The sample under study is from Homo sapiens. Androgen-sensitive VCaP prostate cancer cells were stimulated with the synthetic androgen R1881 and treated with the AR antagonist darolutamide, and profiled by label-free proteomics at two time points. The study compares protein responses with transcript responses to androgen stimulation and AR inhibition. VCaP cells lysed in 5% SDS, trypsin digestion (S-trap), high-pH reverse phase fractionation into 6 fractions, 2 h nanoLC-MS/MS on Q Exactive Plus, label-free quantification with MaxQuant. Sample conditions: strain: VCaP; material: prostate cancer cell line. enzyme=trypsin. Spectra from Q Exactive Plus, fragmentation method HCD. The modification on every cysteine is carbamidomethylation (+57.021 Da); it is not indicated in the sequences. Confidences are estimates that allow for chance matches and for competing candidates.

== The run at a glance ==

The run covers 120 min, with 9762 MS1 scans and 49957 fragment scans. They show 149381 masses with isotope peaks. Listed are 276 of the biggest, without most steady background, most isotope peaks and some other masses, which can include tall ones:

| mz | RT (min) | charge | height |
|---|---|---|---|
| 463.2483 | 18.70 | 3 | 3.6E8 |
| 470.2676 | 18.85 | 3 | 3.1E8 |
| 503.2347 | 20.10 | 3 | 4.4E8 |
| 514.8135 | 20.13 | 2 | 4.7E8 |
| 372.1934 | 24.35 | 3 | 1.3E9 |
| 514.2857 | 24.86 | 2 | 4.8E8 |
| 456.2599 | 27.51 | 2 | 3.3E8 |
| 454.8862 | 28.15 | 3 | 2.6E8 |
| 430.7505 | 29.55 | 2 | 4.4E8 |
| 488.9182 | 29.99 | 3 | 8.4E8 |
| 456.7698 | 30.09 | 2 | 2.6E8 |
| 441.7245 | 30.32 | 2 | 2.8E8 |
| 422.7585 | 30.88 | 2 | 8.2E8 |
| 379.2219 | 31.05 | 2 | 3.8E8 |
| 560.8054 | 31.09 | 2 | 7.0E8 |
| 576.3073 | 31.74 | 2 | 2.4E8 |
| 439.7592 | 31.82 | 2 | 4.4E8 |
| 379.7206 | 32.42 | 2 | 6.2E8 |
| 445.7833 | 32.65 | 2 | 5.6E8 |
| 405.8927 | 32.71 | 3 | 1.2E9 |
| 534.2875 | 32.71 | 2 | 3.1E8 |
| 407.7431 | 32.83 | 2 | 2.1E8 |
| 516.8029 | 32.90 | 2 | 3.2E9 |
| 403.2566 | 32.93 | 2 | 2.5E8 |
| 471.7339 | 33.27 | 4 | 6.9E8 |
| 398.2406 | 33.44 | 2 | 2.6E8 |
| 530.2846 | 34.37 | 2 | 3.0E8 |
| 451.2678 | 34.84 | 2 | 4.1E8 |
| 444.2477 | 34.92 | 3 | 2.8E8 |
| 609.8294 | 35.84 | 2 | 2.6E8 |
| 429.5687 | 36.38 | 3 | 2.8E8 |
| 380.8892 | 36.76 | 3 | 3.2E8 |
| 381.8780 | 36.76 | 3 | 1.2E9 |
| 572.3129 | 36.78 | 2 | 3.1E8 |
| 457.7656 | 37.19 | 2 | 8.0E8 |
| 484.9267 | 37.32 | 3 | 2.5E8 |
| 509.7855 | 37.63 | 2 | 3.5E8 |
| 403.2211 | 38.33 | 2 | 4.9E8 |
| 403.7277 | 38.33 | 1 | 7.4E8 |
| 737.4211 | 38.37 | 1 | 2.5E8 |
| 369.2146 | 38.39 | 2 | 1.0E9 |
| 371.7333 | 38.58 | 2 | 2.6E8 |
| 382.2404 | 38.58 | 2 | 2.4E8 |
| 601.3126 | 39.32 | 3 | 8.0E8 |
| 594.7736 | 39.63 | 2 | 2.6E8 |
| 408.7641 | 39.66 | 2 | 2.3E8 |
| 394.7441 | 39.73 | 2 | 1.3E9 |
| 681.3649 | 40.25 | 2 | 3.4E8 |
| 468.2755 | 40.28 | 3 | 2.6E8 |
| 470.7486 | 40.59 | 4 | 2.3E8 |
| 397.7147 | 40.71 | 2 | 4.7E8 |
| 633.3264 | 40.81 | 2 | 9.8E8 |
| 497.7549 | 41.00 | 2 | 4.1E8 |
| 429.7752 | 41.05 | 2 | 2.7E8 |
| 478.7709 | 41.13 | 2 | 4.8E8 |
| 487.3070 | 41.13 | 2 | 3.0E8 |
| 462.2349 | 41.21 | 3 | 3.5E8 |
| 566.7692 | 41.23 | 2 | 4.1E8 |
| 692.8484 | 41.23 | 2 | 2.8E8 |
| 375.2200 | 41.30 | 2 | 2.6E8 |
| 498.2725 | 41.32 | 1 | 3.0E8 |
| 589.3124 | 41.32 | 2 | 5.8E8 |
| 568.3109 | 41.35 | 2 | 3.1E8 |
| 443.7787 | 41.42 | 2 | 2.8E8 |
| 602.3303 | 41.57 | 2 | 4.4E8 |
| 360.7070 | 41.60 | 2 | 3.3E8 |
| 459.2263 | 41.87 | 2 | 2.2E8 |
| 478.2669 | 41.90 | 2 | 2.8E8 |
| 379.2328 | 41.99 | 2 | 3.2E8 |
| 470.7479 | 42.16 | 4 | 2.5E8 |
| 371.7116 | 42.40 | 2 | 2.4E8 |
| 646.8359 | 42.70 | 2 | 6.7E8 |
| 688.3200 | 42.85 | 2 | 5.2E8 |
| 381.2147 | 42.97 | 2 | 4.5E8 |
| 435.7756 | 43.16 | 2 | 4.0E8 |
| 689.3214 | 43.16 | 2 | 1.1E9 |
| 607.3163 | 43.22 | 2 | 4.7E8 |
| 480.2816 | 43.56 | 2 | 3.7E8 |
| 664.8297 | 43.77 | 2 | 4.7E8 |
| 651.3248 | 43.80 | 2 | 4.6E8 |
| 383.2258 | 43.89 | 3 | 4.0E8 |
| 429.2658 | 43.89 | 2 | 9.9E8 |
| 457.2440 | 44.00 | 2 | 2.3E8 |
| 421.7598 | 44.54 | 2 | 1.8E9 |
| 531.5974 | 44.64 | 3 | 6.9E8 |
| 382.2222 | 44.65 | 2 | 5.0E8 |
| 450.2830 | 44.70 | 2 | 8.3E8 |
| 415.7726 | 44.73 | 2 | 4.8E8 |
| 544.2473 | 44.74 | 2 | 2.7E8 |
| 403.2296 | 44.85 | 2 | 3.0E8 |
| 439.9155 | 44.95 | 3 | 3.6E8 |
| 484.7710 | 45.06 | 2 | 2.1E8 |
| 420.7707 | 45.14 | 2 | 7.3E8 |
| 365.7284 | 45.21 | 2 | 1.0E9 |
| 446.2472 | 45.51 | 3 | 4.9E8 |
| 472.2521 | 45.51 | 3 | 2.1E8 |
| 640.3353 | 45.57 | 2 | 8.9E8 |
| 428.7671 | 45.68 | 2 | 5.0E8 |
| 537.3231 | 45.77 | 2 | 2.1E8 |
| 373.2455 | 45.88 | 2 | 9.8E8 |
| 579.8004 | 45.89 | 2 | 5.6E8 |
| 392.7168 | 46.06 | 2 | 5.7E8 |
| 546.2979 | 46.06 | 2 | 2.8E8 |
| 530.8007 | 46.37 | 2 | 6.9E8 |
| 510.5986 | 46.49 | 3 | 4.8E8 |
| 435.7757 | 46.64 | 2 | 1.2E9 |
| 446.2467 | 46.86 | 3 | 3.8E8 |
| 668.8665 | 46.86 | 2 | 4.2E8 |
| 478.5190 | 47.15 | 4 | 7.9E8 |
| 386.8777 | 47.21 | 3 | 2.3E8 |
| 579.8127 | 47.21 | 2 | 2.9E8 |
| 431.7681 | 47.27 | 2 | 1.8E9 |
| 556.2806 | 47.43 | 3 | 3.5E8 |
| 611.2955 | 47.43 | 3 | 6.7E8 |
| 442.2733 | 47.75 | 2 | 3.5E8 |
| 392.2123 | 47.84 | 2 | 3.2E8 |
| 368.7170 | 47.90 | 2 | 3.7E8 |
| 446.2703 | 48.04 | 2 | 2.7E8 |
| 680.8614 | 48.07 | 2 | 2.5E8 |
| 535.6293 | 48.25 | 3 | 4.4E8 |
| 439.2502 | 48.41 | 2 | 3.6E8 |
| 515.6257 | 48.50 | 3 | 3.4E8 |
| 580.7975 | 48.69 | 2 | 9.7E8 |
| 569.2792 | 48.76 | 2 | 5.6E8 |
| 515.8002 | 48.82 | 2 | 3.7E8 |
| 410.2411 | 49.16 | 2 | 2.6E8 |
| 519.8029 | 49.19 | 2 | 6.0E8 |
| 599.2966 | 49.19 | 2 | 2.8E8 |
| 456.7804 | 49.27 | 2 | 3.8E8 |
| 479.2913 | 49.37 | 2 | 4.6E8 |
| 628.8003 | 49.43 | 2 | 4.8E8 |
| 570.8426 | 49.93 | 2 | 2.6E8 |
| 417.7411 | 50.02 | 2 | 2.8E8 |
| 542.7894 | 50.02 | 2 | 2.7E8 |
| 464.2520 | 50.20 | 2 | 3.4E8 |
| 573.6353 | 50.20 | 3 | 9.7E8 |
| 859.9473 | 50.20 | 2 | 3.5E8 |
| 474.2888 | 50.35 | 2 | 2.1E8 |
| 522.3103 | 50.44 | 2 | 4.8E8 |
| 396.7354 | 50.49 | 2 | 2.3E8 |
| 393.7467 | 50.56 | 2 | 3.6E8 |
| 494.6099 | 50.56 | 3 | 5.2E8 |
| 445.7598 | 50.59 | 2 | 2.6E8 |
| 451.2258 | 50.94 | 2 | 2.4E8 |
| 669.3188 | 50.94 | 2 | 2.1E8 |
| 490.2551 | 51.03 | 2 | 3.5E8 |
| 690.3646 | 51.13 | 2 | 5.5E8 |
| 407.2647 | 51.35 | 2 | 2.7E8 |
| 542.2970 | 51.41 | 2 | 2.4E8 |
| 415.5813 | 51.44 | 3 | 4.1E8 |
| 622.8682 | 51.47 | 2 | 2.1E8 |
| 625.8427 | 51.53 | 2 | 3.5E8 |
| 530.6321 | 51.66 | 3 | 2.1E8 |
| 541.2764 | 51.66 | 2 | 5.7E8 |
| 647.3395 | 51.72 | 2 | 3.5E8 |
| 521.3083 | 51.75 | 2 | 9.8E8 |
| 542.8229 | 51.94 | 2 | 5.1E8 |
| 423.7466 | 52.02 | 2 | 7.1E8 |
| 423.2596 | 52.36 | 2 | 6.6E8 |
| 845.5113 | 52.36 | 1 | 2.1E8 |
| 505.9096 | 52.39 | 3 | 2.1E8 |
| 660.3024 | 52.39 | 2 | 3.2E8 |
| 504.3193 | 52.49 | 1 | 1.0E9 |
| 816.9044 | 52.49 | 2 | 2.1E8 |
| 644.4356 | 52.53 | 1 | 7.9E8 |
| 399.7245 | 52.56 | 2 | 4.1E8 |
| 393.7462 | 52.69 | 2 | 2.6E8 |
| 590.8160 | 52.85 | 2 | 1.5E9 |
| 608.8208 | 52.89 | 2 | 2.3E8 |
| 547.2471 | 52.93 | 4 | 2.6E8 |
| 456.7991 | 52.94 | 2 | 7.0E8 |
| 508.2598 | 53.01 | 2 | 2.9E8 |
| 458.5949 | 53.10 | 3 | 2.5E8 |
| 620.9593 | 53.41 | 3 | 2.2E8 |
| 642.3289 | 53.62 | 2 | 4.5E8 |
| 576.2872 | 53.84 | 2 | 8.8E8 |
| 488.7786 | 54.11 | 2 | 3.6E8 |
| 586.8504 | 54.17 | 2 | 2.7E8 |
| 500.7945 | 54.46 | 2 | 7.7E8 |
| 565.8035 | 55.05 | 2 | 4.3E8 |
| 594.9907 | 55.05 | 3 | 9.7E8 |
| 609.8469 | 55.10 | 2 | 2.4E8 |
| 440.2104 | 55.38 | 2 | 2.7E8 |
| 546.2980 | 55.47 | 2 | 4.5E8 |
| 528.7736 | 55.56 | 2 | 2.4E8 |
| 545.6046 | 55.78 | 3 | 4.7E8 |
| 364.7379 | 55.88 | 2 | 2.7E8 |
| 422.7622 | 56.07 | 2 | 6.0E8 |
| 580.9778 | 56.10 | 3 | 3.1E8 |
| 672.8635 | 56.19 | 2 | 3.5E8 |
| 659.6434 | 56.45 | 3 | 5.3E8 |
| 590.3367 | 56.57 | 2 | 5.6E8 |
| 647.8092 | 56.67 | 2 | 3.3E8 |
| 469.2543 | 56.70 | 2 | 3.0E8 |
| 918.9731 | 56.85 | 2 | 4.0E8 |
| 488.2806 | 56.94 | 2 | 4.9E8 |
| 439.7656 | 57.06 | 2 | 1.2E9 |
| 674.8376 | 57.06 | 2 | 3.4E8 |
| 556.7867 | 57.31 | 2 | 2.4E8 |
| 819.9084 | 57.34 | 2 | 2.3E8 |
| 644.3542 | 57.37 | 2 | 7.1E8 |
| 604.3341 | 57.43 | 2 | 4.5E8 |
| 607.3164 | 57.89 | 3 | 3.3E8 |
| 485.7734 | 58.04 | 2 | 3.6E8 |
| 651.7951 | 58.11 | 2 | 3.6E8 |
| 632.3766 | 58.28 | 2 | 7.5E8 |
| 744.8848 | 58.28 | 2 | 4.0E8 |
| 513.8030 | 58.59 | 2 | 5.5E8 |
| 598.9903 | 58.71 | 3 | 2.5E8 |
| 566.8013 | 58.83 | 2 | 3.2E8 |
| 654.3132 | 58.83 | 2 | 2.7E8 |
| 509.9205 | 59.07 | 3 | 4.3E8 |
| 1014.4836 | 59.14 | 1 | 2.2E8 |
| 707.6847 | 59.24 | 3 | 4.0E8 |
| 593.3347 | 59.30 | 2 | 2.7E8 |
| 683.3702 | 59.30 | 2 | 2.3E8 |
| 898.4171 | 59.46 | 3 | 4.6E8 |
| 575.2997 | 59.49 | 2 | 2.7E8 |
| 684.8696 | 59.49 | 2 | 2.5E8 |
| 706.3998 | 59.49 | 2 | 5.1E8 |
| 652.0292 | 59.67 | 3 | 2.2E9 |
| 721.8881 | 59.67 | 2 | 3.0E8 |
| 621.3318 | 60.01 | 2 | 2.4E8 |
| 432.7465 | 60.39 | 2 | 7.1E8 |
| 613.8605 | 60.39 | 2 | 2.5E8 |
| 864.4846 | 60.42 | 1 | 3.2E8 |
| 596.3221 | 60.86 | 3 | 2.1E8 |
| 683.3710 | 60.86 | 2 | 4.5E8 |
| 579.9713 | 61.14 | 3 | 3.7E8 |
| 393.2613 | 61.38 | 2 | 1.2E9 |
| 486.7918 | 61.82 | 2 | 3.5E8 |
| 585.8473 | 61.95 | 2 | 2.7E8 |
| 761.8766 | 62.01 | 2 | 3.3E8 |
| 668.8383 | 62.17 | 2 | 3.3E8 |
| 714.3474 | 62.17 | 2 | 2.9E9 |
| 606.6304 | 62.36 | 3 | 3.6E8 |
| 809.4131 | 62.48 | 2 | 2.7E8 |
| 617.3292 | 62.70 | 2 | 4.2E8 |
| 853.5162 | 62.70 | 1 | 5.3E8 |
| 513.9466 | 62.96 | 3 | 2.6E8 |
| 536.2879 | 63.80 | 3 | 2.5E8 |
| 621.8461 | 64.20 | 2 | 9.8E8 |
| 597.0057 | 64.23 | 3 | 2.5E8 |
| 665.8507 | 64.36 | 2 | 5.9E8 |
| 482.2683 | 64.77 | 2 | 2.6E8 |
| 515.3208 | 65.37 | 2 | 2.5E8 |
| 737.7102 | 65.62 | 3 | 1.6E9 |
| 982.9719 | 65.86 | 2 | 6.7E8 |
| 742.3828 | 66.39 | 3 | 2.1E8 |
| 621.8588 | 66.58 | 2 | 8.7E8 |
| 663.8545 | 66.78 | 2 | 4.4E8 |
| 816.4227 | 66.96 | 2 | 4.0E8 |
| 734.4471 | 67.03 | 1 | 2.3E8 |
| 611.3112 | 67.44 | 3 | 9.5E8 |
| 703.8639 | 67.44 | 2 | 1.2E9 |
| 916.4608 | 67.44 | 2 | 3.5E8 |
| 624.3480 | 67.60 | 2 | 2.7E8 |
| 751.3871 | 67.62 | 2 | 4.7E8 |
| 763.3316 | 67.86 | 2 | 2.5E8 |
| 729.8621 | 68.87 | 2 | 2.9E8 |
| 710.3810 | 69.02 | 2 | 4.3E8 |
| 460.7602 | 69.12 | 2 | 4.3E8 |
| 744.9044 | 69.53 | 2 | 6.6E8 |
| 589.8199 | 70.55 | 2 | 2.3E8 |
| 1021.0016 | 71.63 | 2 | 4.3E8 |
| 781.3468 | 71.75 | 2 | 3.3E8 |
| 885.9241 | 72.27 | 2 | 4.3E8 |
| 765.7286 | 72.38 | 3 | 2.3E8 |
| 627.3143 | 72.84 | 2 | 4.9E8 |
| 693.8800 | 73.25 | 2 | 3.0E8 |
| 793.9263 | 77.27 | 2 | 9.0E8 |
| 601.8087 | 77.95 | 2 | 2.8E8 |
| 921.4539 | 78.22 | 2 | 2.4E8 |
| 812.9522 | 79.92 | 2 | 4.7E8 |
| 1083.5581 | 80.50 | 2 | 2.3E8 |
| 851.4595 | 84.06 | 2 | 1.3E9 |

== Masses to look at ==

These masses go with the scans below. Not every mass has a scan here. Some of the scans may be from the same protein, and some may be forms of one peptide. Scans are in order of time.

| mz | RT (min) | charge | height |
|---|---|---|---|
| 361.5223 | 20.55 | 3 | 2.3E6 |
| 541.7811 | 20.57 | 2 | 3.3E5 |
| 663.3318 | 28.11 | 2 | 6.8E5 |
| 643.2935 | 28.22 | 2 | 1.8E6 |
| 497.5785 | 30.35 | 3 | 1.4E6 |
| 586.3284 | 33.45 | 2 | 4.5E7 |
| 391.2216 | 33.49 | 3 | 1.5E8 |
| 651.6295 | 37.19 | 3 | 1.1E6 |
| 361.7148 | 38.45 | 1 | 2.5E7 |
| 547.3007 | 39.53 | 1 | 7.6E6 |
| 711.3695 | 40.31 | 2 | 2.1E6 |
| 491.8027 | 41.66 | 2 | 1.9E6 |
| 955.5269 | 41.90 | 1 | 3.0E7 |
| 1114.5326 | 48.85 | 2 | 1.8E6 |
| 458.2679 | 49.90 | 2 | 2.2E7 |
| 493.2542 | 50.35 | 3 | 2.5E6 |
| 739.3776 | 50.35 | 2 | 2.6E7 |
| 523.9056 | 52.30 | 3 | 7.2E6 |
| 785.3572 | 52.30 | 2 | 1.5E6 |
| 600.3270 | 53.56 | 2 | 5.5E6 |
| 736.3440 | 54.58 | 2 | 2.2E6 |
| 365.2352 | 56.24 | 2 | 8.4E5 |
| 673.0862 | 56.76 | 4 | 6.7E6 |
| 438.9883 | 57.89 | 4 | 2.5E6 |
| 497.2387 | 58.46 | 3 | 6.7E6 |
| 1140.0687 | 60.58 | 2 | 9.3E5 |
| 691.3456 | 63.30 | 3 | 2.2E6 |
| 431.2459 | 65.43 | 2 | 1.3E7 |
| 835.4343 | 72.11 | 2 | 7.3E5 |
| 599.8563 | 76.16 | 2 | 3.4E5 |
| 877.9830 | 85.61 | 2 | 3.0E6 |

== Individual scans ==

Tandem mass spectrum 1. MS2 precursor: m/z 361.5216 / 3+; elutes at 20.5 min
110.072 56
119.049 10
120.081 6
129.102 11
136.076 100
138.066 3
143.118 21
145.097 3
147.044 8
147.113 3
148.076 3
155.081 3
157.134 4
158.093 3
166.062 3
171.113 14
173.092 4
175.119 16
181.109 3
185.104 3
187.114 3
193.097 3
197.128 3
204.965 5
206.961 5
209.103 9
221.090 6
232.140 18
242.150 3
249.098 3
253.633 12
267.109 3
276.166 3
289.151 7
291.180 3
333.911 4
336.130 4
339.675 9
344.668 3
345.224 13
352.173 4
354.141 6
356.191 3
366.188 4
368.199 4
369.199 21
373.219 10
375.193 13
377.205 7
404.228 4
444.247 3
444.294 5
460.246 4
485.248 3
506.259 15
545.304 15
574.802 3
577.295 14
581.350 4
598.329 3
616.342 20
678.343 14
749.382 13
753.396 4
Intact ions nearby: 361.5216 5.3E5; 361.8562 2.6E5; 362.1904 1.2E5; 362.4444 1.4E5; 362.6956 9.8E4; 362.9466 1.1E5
Peak identities: 175.119 y1 | 232.140 y2 | 369.199 y3 | 185.104 y3++ | 253.633 y4++ | 289.151 y5++ | 678.343 y6 | 339.675 y6++ | 749.382 y7 | 375.193 y7++ | 460.246 y9++ | 221.090 b2 | 506.259 b5 | 577.295 b6 | 158.093 y1-NH3 | 352.173 y3-NH3 | 366.188 y7-H2O++ | 193.097 a2 | 143.118 int(GL-CO) | 145.097 int(AT-CO) | 155.081 int(AT-H2O) | 171.113 int(GL) | 173.092 int(AT) | 181.109 int(AH-CO) | 209.103 int(AH) | 242.150 int(GLA) | 110.072 H immonium | 136.076 Y immonium
Suggested sequence: YGLATAHHGR (99%)

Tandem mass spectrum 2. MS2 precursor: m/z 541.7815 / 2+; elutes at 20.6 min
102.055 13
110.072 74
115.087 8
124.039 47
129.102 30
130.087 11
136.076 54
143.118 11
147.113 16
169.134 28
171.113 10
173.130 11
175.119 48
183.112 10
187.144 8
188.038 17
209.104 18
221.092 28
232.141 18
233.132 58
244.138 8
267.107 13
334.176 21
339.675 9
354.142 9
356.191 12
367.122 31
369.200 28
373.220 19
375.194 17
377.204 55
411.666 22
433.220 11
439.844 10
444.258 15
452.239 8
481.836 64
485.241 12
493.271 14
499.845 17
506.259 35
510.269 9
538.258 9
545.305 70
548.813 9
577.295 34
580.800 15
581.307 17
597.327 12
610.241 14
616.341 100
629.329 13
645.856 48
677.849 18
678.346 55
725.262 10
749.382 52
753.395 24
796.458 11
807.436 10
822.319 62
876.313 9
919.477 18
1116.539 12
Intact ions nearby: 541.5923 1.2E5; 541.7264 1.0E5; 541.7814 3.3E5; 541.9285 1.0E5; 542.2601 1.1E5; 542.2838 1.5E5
The same neutral mass as scan 1, at another charge and at about the same time. Shared peaks include that scan's b6, y1, y2, y3, y6, y6++, y7 and y7++.
Peak identities: 175.119 y1 | 232.141 y2 | 369.200 y3 | 678.346 y6 | 339.675 y6++ | 749.382 y7 | 375.194 y7++ | 919.477 y9 | 221.092 b2 | 334.176 b3 | 506.259 b5 | 577.295 b6 | 110.072 H immonium | 136.076 Y immonium
Suggested sequence: YGLATAHHGR (99%)

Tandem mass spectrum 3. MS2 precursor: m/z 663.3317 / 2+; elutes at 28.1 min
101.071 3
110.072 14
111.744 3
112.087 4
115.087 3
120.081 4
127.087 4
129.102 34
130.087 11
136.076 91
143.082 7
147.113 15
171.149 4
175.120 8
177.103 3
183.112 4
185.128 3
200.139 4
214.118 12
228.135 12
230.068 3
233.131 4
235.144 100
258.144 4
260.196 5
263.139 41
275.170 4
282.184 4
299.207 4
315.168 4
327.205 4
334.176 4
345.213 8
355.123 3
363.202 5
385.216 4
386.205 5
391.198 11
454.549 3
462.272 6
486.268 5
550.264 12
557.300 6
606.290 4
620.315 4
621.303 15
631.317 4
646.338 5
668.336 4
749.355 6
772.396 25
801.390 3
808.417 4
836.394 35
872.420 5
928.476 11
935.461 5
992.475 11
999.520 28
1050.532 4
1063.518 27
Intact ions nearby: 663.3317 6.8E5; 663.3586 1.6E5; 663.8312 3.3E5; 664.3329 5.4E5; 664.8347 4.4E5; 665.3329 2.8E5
Peak identities: 147.113 y1 | 275.170 y2 | 550.264 y4 | 621.303 y5 | 749.355 y6 | 836.394 y7 | 935.461 y8 | 992.475 y9 | 1063.518 y10 | 263.139 b2 | 334.176 b3 | 391.198 b4 | 129.102 y1-H2O | 130.087 y1-NH3 | 258.144 y2-NH3 | 385.216 y3-H2O | 386.205 y3-NH3 | 486.268 y4-CH4SO | 557.300 y5-CH4SO | 772.396 y7-CH4SO | 999.520 y10-CH4SO | 235.144 a2 | 363.202 a4 | 228.135 int(VAG) | 315.168 int(VSQ) | 101.071 Q immonium | 136.076 Y immonium
Suggested sequence: YVAGVSQAM[+15.9949]QQK (99%)

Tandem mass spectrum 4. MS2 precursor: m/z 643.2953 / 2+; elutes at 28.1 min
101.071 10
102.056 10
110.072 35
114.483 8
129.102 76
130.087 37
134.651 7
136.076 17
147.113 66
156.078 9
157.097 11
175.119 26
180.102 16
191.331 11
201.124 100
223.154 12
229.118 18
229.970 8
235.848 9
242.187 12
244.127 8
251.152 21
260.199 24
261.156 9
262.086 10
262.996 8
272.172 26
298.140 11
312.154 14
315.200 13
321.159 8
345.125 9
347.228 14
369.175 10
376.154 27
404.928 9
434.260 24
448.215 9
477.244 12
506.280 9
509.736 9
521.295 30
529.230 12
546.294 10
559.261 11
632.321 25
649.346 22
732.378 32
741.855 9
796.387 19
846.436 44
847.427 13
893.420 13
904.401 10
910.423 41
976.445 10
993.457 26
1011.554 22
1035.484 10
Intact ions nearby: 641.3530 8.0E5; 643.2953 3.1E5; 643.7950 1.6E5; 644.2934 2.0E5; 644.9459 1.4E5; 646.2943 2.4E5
Peak identities: 147.113 y1 | 260.199 y2 | 347.228 y3 | 434.260 y4 | 521.295 y5 | 649.346 y6 | 796.387 y7 | 910.423 y8 | 529.230 y9++ | 229.118 b2 | 376.154 b3 | 129.102 y1-H2O | 130.087 y1-NH3 | 242.187 y2-H2O | 632.321 y6-NH3 | 846.436 y8-CH4SO | 893.420 y8-NH3 | 312.154 b3-CH4SO | 201.124 a2 | 262.086 int(M[+15.9949]N) | 101.071 Q immonium
Suggested sequence: DLM[+15.9949]NM[+15.9949]QSSSLK (99%)

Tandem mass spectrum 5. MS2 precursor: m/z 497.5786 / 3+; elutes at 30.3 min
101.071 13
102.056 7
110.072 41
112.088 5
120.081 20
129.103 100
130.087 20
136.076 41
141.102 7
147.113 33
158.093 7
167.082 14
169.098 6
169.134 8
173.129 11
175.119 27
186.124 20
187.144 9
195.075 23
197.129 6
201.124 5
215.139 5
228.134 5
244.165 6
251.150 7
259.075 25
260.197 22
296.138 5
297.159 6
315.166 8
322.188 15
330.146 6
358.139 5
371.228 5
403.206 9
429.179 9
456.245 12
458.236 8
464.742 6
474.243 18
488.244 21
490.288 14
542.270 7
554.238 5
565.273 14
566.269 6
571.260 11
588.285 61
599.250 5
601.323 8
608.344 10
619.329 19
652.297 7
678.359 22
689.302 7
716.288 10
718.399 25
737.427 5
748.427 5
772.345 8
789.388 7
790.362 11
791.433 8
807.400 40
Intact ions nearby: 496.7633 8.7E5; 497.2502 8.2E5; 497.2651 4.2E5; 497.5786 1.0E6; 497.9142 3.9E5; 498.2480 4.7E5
Peak identities: 175.119 y1 | 403.206 y3 | 474.243 y4 | 588.285 y5 | 542.270 b4 | 689.302 b5 | 790.362 b6 | 158.093 y1-NH3 | 571.260 y5-NH3 | 772.345 b6-H2O | 101.071 Q immonium | 110.072 H immonium | 112.088 R-NH3 immonium | 136.076 Y immonium
Suggested sequence: YQHLM[+15.9949]TINANNR (99%)

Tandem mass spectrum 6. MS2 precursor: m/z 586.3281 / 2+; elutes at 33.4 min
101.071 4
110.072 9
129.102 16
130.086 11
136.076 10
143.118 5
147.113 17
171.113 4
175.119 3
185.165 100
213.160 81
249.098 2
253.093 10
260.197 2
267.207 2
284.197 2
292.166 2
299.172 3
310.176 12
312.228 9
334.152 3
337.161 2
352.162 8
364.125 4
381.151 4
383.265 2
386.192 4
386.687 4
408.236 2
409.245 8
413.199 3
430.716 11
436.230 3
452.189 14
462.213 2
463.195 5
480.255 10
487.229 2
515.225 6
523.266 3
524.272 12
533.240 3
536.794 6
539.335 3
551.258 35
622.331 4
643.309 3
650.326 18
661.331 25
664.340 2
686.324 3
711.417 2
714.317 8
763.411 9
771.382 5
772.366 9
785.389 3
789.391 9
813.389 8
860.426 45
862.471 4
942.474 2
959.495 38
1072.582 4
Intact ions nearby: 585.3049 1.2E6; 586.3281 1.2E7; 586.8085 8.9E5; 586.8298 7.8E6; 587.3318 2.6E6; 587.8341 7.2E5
Peak identities: 147.113 y1 | 310.176 y2 | 409.245 y3 | 524.272 y4 | 661.331 y5 | 789.391 y6 | 860.426 y7 | 430.716 y7++ | 959.495 y8 | 480.255 y8++ | 1072.582 y9 | 536.794 y9++ | 213.160 b2 | 312.228 b3 | 383.265 b4 | 763.411 b7 | 862.471 b8 | 129.102 y1-H2O | 130.086 y1-NH3 | 292.166 y2-H2O | 771.382 y6-H2O | 772.366 y6-NH3 | 386.192 y6-H2O++ | 386.687 y6-NH3++ | 942.474 y8-NH3 | 185.165 a2 | 143.118 int(VA-CO) | 171.113 int(VA) | 253.093 int(HD) | 284.197 int(LVA) | 299.172 int(VAQ) | 337.161 int(AQH) | 352.162 int(HDV) | 381.151 int(QHD) | 436.230 int(VAQH) | 452.189 int(AQHD) | 515.225 int(HDVY) | 101.071 Q immonium | 110.072 H immonium | 136.076 Y immonium
Suggested sequence: VLVAQHDVYK (99%)

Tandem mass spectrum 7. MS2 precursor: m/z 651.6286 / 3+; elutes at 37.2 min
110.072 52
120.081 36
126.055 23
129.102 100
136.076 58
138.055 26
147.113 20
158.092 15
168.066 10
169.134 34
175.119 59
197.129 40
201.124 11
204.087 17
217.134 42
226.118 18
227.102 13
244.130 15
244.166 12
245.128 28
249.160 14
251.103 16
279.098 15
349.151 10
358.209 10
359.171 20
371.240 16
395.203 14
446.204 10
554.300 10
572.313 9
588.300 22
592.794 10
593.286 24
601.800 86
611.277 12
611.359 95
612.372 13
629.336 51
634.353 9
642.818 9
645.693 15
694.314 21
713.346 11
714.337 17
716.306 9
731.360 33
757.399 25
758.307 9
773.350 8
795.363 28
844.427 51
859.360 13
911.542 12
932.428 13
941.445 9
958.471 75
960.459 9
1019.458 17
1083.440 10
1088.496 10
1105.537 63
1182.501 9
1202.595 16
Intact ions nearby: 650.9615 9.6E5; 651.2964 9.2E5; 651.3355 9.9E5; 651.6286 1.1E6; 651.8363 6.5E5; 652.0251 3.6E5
Peak identities: 175.119 y1 | 395.203 y3 | 611.277 y5 | 758.307 y6 | 859.360 y7 | 1083.440 y9 | 716.306 y12++ | 244.130 b2 | 158.092 y1-NH3 | 694.314 y6-CH4SO | 795.363 y7-CH4SO | 1019.458 y9-CH4SO | 226.118 b2-H2O | 227.102 b2-NH3 | 110.072 H immonium | 136.076 Y immonium
Suggested sequence: KDYINAYSHTM[+15.9949]SEYGR at M+2 (95%)

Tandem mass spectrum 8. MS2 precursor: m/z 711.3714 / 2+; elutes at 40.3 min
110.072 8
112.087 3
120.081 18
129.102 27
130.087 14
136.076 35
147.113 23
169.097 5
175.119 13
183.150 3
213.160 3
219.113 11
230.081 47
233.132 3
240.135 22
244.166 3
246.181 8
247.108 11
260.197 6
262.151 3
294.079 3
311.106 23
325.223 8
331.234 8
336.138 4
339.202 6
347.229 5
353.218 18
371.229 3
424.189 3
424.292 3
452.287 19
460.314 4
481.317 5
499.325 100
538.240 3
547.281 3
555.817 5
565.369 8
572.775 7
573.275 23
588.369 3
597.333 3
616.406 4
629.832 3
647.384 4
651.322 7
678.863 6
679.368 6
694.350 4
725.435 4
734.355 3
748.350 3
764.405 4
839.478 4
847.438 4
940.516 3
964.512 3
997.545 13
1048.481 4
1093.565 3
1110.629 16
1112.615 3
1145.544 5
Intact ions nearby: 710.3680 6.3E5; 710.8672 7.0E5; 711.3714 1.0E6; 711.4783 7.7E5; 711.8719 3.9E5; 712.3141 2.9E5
Peak identities: 147.113 y1 | 246.181 y2 | 347.229 y3 | 460.314 y4 | 588.369 y5 | 725.435 y6 | 839.478 y7 | 940.516 y8 | 997.545 y9 | 1110.629 y10 | 555.817 y10++ | 311.106 b2 | 424.189 b3 | 129.102 y1-H2O | 130.087 y1-NH3 | 247.108 b2-CH4SO | 110.072 H immonium | 136.076 Y immonium
Suggested sequence: YM[+15.9949]LGTNHQLTVK at M+1 (99%)

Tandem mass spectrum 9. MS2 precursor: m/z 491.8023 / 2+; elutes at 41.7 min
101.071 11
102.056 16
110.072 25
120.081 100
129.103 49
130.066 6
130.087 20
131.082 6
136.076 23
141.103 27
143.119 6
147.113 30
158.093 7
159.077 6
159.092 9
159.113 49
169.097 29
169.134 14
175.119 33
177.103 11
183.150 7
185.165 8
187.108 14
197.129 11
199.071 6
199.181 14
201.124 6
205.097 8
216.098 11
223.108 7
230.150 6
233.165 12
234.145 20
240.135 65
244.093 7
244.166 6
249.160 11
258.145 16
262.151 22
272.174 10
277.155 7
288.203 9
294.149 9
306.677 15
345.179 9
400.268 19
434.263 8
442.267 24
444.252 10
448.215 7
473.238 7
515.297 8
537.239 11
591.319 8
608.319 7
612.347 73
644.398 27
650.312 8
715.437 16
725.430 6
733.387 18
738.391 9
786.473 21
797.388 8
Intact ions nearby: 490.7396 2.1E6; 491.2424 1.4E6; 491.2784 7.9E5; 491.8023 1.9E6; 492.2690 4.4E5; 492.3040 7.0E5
Peak identities: 147.113 y1 | 234.145 y2 | 434.263 y4 | 644.398 y6 | 715.437 y7 | 786.473 y8 | 442.267 y9++ | 197.129 b2 | 129.103 y1-H2O | 130.087 y1-NH3 | 169.134 a2
Suggested sequence: VPAAPITVSK (99%)

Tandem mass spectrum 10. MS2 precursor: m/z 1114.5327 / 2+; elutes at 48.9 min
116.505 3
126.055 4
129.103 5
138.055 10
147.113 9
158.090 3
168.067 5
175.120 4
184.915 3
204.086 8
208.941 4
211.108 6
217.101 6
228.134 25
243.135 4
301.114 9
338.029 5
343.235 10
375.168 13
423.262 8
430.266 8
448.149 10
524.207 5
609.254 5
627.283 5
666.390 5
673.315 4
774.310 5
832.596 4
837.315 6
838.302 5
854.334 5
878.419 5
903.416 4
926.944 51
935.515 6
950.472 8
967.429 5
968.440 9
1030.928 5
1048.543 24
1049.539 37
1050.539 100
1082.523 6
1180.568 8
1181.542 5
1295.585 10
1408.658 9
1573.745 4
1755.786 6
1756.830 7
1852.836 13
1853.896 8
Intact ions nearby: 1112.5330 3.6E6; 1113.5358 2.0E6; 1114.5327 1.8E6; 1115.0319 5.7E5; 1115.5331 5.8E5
Peak identities: 147.113 y1 | 343.235 y3 | 430.266 y4 | 950.472 y10 | 1180.568 y12 | 1295.585 y13 | 878.419 y17++ | 926.944 y18++ | 228.134 b2 | 375.168 b3 | 129.103 y1-H2O | 211.108 b2-NH3 | 673.315 int(PPSYLD)
Suggested sequence: VQM[+15.9949]PPSYLDTESTSGTSSPVK at M+1 (99%)

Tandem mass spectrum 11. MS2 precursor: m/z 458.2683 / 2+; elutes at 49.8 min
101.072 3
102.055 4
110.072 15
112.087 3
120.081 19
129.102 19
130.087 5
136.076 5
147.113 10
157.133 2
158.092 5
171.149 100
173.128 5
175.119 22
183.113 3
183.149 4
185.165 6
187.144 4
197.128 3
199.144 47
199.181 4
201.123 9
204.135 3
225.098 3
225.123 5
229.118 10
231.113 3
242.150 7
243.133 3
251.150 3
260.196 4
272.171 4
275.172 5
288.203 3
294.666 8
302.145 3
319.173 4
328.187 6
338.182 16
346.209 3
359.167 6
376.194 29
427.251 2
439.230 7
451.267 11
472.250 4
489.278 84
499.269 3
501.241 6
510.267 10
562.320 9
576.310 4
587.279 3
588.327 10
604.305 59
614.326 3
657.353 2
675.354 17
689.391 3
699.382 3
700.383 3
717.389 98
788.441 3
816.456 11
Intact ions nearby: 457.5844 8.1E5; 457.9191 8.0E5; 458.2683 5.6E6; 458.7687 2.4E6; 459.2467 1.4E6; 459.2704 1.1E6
Peak identities: 175.119 y1 | 319.173 y3 | 376.194 y4 | 489.278 y5 | 604.305 y6 | 717.389 y7 | 816.456 y8 | 199.144 b2 | 427.251 b4 | 158.092 y1-NH3 | 302.145 y3-NH3 | 359.167 y4-NH3 | 472.250 y5-NH3 | 587.279 y6-NH3 | 699.382 y7-H2O | 171.149 a2 | 201.123 int(ID-CO) | 229.118 int(ID) | 328.187 int(VID) | 112.087 R-NH3 immonium
Suggested sequence: VVIDLGGSR (99%)

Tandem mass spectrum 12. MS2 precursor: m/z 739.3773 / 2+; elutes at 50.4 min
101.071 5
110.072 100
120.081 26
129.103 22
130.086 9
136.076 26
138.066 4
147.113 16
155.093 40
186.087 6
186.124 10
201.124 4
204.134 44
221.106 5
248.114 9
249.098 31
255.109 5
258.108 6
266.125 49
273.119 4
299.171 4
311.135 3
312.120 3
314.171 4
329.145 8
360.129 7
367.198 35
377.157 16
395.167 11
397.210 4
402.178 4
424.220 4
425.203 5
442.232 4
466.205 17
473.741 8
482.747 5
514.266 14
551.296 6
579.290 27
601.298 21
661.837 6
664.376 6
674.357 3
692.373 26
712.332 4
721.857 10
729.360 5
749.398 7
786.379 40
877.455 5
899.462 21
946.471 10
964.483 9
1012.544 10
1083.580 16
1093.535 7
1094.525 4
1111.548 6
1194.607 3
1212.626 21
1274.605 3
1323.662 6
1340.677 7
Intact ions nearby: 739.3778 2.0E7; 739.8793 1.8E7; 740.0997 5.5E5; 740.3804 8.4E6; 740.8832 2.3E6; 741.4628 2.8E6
Peak identities: 147.113 y1 | 204.134 y2 | 367.198 y3 | 514.266 y4 | 601.298 y5 | 729.360 y6 | 786.379 y7 | 899.462 y8 | 1012.544 y9 | 1083.580 y10 | 1212.626 y11 | 1340.677 y12 | 266.125 b2 | 395.167 b3 | 466.205 b4 | 579.290 b5 | 692.373 b6 | 749.398 b7 | 877.455 b8 | 964.483 b9 | 482.747 b9++ | 1111.548 b10 | 1274.605 b11 | 129.103 y1-H2O | 130.086 y1-NH3 | 186.124 y2-H2O | 712.332 y6-NH3 | 1194.607 y11-H2O | 1323.662 y12-NH3 | 661.837 y12-H2O++ | 248.114 b2-H2O | 249.098 b2-NH3 | 377.157 b3-H2O | 674.357 b6-H2O | 946.471 b9-H2O | 473.741 b9-H2O++ | 1093.535 b10-H2O | 1094.525 b10-NH3 | 551.296 a5 | 664.376 a6 | 186.087 int(GQ) | 255.109 int(GQS-H2O) | 258.108 int(QE) | 273.119 int(GQS) | 299.171 int(IGQ) | 311.135 int(QEA-H2O) | 314.171 int(EAL) | 329.145 int(QEA) | 442.232 int(QEAL) | 101.071 Q immonium | 110.072 H immonium | 120.081 F immonium | 136.076 Y immonium
Suggested sequence: HQEALIGQSFYGK (99%)

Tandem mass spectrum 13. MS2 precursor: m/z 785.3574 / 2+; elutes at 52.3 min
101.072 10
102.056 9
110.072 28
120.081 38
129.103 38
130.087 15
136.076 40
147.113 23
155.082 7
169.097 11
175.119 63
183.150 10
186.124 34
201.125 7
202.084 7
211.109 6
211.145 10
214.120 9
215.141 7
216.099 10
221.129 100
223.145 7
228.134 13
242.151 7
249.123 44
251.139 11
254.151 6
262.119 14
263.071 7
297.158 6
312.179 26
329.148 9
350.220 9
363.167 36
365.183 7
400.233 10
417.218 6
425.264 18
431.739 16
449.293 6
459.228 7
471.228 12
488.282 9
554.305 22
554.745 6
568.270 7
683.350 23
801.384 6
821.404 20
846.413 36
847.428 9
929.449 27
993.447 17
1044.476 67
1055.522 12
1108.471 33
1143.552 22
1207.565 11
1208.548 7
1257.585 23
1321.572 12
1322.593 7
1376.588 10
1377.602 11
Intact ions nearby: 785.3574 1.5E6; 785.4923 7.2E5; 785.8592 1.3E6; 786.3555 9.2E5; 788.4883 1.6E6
Peak identities: 175.119 y1 | 312.179 y2 | 425.264 y3 | 554.305 y4 | 683.350 y5 | 846.413 y6 | 993.447 y7 | 1108.471 y8 | 554.745 y8++ | 1321.572 y10 | 249.123 b2 | 363.167 b3 | 929.449 y7-CH4SO | 1044.476 y8-CH4SO | 1143.552 y9-CH4SO | 1257.585 y10-CH4SO | 221.129 a2 | 186.124 int(NV-CO) | 214.120 int(NV) | 262.119 int(FN) | 263.071 int(DM[+15.9949]) | 329.148 int(NVD) | 102.056 E immonium | 110.072 H immonium | 120.081 F immonium | 136.076 Y immonium
Suggested sequence: TFNVDM[+15.9949]YEEIHR (99%)

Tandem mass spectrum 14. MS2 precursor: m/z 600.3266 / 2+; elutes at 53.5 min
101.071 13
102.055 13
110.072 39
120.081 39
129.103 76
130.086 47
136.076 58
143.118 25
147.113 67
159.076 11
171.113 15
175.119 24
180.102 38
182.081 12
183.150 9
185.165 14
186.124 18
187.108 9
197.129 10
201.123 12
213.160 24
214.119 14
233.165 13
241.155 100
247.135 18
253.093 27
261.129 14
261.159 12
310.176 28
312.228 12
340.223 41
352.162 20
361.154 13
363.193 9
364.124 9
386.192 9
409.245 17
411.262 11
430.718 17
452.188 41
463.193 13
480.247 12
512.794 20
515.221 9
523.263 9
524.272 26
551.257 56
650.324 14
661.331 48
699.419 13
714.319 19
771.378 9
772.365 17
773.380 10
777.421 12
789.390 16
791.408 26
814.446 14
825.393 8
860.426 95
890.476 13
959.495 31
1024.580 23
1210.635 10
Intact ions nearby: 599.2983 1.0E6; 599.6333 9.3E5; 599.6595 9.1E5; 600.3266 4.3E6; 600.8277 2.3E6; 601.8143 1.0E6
Compared with scan 6, this peptide measures about 28.00 Da heavier. Recurring here: that scan's y3, y4, y5, y6, y7, y7++, y8 and y8++. Moved by the same mass: that scan's b2 to 241.155, b3 to 340.223, b4 to 411.262, b7 to 791.408, b8 to 890.476.
Peak identities: 147.113 y1 | 310.176 y2 | 409.245 y3 | 524.272 y4 | 661.331 y5 | 789.390 y6 | 860.426 y7 | 430.718 y7++ | 959.495 y8 | 480.247 y8++ | 241.155 b2 | 340.223 b3 | 411.262 b4 | 791.408 b7 | 890.476 b8 | 129.103 y1-H2O | 130.086 y1-NH3 | 771.378 y6-H2O | 772.365 y6-NH3 | 386.192 y6-H2O++ | 213.160 a2 | 312.228 a3 | 143.118 int(VA-CO) | 171.113 int(VA) | 253.093 int(HD) | 352.162 int(HDV) | 452.188 int(AQHD) | 101.071 Q immonium | 110.072 H immonium | 136.076 Y immonium
Suggested sequence: [+27.9949]-VLVAQHDVYK (85%)

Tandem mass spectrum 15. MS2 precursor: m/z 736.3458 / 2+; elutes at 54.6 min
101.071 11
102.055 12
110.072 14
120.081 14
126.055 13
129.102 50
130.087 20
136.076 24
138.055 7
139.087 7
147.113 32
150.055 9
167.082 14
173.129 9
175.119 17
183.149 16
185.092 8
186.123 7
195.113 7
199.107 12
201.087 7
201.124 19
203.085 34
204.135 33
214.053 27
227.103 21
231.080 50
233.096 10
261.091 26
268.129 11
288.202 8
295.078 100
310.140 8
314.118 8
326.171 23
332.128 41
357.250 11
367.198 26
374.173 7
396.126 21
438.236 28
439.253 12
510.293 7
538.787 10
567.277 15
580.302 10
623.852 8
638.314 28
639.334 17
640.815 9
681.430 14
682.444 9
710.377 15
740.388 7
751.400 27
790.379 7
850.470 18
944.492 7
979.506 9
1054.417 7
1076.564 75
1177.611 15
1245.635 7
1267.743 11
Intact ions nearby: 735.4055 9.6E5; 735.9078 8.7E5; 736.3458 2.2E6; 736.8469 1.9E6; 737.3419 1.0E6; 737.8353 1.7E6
Peak identities: 147.113 y1 | 204.135 y2 | 367.198 y3 | 438.236 y4 | 567.277 y5 | 638.314 y6 | 751.400 y7 | 850.470 y8 | 979.506 y9 | 1076.564 y10 | 538.787 y10++ | 1177.611 y11 | 295.078 b2 | 396.126 b3 | 129.102 y1-H2O | 130.087 y1-NH3 | 186.123 y2-H2O | 580.302 y11-H2O++ | 231.080 b2-CH4SO | 332.128 b3-CH4SO | 199.107 int(TP) | 201.087 int(AE) | 227.103 int(PE) | 326.171 int(PEV) | 439.253 int(PEVL) | 510.293 int(PEVLA) | 639.334 int(PEVLAE) | 102.055 E immonium | 136.076 Y immonium
Suggested sequence: M[+15.9949]M[+15.9949]TPEVLAEAYGK (99%)

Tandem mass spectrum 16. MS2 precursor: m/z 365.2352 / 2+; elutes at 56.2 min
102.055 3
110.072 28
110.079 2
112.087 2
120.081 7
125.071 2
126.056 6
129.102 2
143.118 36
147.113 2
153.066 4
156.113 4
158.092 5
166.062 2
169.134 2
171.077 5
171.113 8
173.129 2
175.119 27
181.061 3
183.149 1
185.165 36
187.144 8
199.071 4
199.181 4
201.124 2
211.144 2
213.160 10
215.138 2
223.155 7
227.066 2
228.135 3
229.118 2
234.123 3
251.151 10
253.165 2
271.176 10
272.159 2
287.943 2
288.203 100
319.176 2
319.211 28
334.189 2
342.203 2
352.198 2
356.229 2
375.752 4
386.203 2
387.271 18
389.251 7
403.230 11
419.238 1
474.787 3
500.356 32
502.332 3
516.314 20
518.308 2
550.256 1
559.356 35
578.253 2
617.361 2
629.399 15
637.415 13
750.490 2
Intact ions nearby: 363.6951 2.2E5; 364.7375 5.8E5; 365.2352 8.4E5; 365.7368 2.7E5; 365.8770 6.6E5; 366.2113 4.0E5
Peak identities: 175.119 y1 | 288.203 y2 | 389.251 y3 | 502.332 y4 | 559.356 y5 | 171.113 b2 | 228.135 b3 | 158.092 y1-NH3 | 271.176 y2-NH3 | 143.118 a2 | 356.229 prec-H2O++ | 187.144 int(LT-CO) | 215.138 int(LT) | 272.159 int(GLT) | 112.087 R-NH3 immonium
Suggested sequence: GLGLTLR (90%)

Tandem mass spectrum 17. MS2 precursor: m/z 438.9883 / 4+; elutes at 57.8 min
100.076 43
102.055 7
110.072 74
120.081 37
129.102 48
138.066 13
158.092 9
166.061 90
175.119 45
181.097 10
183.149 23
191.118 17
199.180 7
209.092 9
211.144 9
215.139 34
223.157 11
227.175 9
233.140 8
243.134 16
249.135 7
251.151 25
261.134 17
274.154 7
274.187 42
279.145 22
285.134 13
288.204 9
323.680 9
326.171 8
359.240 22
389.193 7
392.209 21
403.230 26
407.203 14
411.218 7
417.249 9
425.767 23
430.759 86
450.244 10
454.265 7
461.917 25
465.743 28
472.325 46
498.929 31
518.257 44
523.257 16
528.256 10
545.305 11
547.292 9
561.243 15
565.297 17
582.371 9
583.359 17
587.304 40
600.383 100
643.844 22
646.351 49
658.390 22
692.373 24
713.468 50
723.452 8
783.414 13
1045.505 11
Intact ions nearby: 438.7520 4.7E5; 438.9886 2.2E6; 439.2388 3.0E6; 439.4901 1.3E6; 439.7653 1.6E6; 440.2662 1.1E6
Peak identities: 175.119 y1 | 274.187 y2 | 403.230 y3 | 518.257 y4 | 646.351 y5 | 323.680 y5++ | 783.414 y6 | 392.209 y6++ | 465.743 y7++ | 1045.505 y8 | 523.257 y8++ | 587.304 y9++ | 643.844 y10++ | 692.373 y11++ | 461.917 y11+++ | 158.092 y1-NH3 | 100.076 a1 | 454.265 int(PLKD) | 528.256 int(KDFH) | 102.055 E immonium | 110.072 H immonium | 120.081 F immonium
Suggested sequence: [+27.9949]-VIEPLKDFHKDEVR (85%)

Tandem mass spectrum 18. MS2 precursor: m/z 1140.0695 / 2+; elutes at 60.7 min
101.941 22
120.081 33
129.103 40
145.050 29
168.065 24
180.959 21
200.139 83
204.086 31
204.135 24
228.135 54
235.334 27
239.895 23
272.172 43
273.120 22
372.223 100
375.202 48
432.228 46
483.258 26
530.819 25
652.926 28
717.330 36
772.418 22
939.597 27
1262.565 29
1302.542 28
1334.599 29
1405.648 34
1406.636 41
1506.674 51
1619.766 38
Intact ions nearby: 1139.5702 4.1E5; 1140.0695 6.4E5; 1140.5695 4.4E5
Peak identities: 204.135 y2 | 372.223 y4 | 717.330 y7 | 1334.599 y13 | 1405.648 y14 | 1506.674 y15 | 1619.766 y16 | 228.135 b2 | 375.202 b3 | 432.228 b4 | 129.103 y1-H2O | 483.258 y5-H2O | 200.139 a2 | 120.081 F immonium
Suggested sequence: NIFGVQLTASGEESKSEEPAGK at M+1 (90%)

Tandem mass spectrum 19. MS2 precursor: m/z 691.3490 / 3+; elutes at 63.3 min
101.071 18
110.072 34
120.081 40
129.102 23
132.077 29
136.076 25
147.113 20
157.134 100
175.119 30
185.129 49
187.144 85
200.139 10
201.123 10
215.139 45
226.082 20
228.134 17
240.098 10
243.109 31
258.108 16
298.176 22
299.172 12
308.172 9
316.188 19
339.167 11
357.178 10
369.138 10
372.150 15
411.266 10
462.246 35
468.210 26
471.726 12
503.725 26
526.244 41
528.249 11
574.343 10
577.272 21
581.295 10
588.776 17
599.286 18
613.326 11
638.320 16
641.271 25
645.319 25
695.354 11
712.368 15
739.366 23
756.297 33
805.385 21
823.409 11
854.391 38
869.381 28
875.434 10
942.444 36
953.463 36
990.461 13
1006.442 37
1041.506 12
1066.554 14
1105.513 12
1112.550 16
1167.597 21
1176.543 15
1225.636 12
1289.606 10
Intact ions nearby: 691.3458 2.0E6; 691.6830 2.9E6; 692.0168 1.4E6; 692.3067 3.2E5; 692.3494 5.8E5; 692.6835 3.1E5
Peak identities: 175.119 y1 | 526.244 y4 | 641.271 y5 | 756.297 y6 | 869.381 y7 | 1006.442 y8 | 503.725 y8++ | 1105.513 y9 | 1176.543 y10 | 588.776 y10++ | 645.319 y11++ | 823.409 y14++ | 185.129 b2 | 299.172 b3 | 462.246 y4-CH4SO | 577.272 y5-CH4SO | 805.385 y7-CH4SO | 942.444 y8-CH4SO | 471.726 y8-CH4SO++ | 1041.506 y9-CH4SO | 1112.550 y10-CH4SO | 1225.636 y11-CH4SO | 157.134 a2 | 308.172 int(AVH) | 339.167 int(EQV-H2O) | 357.178 int(EQV) | 372.150 int(NQE) | 101.071 Q immonium | 110.072 H immonium | 120.081 F immonium
Suggested sequence: ALNQEQVIAVHIDN[+0.9840]GFM[+15.9949]R (99%)

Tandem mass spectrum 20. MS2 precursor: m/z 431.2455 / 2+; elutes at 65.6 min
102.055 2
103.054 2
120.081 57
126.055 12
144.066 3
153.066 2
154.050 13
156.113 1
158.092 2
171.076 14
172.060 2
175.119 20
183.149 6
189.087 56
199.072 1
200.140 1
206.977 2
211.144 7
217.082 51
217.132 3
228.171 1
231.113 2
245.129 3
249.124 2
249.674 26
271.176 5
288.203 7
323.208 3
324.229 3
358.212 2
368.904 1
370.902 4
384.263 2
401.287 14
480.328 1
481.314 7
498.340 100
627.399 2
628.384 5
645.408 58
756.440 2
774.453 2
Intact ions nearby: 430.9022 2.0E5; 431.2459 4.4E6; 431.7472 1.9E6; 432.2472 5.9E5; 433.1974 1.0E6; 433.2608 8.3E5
Peak identities: 175.119 y1 | 288.203 y2 | 401.287 y3 | 498.340 y4 | 249.674 y4++ | 645.408 y5 | 323.208 y5++ | 774.453 y6 | 217.082 b2 | 158.092 y1-NH3 | 271.176 y2-NH3 | 384.263 y3-NH3 | 480.328 y4-H2O | 481.314 y4-NH3 | 628.384 y5-NH3 | 756.440 y6-H2O | 199.072 b2-H2O | 189.087 a2 | 183.149 int(PL-CO) | 211.144 int(PL) | 217.132 int(FP-CO) | 245.129 int(FP) | 324.229 int(PLL) | 358.212 int(FPL) | 102.055 E immonium | 120.081 F immonium
Suggested sequence: SEFPLLR (99%)

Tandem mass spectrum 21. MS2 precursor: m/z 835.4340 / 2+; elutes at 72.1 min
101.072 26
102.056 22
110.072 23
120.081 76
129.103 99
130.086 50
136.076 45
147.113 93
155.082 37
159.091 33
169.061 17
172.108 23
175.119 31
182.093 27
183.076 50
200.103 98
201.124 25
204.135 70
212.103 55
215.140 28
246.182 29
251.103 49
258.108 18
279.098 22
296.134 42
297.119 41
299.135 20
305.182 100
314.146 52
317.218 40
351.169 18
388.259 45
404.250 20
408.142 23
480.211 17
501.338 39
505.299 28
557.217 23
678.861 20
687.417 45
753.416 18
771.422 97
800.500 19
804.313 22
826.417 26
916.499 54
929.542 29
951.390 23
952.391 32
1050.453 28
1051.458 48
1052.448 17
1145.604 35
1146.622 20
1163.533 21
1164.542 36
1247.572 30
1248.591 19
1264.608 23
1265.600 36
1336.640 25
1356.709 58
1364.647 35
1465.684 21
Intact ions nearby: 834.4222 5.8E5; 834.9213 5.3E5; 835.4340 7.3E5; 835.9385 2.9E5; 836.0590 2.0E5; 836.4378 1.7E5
Peak identities: 147.113 y1 | 246.182 y2 | 317.218 y3 | 388.259 y4 | 501.338 y5 | 687.417 y6 | 800.500 y7 | 929.542 y8 | 1145.604 y10 | 1356.709 y12 | 678.861 y12++ | 200.103 b2 | 314.146 b3 | 129.103 y1-H2O | 130.086 y1-NH3 | 182.093 b2-H2O | 183.076 b2-NH3 | 296.134 b3-H2O | 297.119 b3-NH3 | 1264.608 b11-H2O | 101.072 a1 | 172.108 a2 | 826.417 prec-H2O++ | 212.103 int(NP) | 299.135 int(PNS) | 557.217 int(PNSEE) | 102.056 E immonium | 159.091 W immonium
Suggested sequence: QANPNSEEIWLAAVK (99%)

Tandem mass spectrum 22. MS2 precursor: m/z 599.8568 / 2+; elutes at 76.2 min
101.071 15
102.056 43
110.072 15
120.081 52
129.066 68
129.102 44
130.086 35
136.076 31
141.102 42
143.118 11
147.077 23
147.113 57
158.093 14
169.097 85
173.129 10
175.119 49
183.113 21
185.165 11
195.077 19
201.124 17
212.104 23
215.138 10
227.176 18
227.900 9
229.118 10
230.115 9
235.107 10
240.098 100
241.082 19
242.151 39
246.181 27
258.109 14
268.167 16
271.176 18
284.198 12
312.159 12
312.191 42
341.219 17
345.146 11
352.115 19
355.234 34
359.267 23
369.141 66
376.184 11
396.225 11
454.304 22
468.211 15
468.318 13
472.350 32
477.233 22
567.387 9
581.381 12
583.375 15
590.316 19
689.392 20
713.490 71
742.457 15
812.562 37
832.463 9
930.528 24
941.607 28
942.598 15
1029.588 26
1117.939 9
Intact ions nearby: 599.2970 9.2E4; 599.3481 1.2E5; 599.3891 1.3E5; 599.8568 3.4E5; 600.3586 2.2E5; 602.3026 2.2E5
Peak identities: 147.113 y1 | 246.181 y2 | 359.267 y3 | 472.350 y4 | 713.490 y6 | 812.562 y7 | 941.607 y8 | 258.109 b2 | 129.102 y1-H2O | 130.086 y1-NH3 | 240.098 b2-H2O | 241.082 b2-NH3 | 369.141 b3-H2O | 468.211 b4-H2O | 102.056 a1 | 230.115 a2 | 341.219 int(VLQ) | 355.234 int(LQL) | 454.304 int(VLQL) | 468.318 int(LQLL) | 101.071 Q immonium
Suggested sequence: EQEVLQLLVK (99%)

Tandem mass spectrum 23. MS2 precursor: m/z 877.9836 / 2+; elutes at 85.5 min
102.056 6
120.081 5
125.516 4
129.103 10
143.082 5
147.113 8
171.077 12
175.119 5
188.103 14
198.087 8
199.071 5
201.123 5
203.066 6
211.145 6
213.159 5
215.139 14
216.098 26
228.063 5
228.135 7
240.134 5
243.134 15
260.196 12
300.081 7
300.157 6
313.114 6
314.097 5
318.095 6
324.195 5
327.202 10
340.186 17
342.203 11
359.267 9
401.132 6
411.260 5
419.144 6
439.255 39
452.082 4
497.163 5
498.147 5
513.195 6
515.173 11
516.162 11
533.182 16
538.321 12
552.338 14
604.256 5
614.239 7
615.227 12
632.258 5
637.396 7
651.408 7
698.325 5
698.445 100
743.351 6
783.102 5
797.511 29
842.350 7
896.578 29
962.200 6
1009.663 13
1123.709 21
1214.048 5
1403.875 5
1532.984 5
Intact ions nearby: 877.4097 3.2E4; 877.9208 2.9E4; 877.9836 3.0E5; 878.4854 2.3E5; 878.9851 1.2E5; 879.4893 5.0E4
Peak identities: 147.113 y1 | 260.196 y2 | 359.267 y3 | 698.445 y6 | 797.511 y7 | 896.578 y8 | 1009.663 y9 | 1123.709 y10 | 216.098 b2 | 533.182 b5 | 632.258 b6 | 129.103 y1-H2O | 198.087 b2-H2O | 199.071 b2-NH3 | 313.114 b3-H2O | 314.097 b3-NH3 | 401.132 b4-NH3 | 515.173 b5-H2O | 516.162 b5-NH3 | 614.239 b6-H2O | 615.227 b6-NH3 | 842.350 b8-NH3 | 188.103 a2 | 604.256 a6 | 203.066 int(DS) | 211.145 int(PL) | 213.159 int(LV) | 215.139 int(LE-CO) | 228.135 int(NL) | 243.134 int(LE) | 300.081 int(DSD-H2O) | 318.095 int(DSD) | 327.202 int(VNL) | 340.186 int(PLE) | 342.203 int(LEV) | 419.144 int(TDSD) | 439.255 int(VPLE) | 552.338 int(PLEVI) | 102.056 E immonium
Suggested sequence: NTDSDVNLVVPLEVIK (99%)

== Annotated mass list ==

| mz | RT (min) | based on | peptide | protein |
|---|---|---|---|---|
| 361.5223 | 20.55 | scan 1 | YGLATAHHGR | DOP1B |
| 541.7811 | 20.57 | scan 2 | YGLATAHHGR | DOP1B |
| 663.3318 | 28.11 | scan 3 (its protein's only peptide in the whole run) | YVAGVSQAM[+15.9949]QQK | GARRE1 (rests on one peptide) |
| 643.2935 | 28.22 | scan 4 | DLM[+15.9949]NM[+15.9949]QSSSLK | DOP1B |
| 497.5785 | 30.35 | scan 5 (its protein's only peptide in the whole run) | YQHLM[+15.9949]TINANNR | SMARCAD1 (rests on one peptide) |
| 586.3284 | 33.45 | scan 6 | VLVAQHDVYK | ETFA |
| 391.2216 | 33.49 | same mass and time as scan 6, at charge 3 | VLVAQHDVYK | ETFA |
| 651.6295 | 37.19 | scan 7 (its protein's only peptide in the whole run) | KDYINAYSHTM[+15.9949]SEYGR at M+2 | STX18 (rests on one peptide) |
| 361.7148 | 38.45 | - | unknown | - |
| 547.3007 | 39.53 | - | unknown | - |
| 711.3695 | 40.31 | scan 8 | YM[+15.9949]LGTNHQLTVK at M+1 | DOP1B |
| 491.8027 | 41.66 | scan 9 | VPAAPITVSK | ZNF512B |
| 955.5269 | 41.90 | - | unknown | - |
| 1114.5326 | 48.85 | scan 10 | VQM[+15.9949]PPSYLDTESTSGTSSPVK at M+1 | DOP1B |
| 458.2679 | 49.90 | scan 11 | VVIDLGGSR | DOP1B |
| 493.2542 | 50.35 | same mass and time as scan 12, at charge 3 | HQEALIGQSFYGK | DOP1B |
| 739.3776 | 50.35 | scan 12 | HQEALIGQSFYGK | DOP1B |
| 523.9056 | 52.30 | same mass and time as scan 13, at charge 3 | TFNVDM[+15.9949]YEEIHR | GPS1 |
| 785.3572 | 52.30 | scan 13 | TFNVDM[+15.9949]YEEIHR | GPS1 |
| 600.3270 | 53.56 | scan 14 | [+27.9949]-VLVAQHDVYK | ETFA |
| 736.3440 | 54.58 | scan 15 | M[+15.9949]M[+15.9949]TPEVLAEAYGK | NT5DC1 |
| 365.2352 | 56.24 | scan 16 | GLGLTLR | CMTR1 |
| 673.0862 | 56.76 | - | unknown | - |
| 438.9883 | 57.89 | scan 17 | [+27.9949]-VIEPLKDFHKDEVR | GMPS |
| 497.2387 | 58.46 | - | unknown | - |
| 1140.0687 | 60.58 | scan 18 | NIFGVQLTASGEESKSEEPAGK at M+1 | DOP1B |
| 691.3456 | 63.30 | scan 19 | ALNQEQVIAVHIDN[+0.9840]GFM[+15.9949]R | GMPS |
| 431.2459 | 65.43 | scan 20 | SEFPLLR | DOP1B |
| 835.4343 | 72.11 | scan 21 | QANPNSEEIWLAAVK | PRPF6 |
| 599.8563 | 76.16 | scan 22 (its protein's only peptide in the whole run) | EQEVLQLLVK | ANKRD50 (rests on one peptide) |
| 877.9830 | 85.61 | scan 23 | NTDSDVNLVVPLEVIK | CMTR1 |

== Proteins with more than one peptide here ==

- Scans 1, 2, 4, 8, 10, 11, 12, 18 and 20: 8 peptides of Protein DOP1B (DOP1B, Q9Y3R5). These scans cover residues 218-229, 539-559, 641-662, 735-743, 1285-1297, 1402-1411, 2008-2018 and 2227-2233 of its 2298 residues.
- Scans 16 and 23: 2 peptides of Cap-specific mRNA (nucleoside-2'-O-)-methyltransferase 1 (CMTR1, Q8N1G2). These scans cover residues 127-133 and 472-487 of its 835 residues.
- Scans 17 and 19: 2 peptides of GMP synthase [glutamine-hydrolyzing] (GMPS, P49915). These scans cover residues 259-276 and 407-420 of its 693 residues.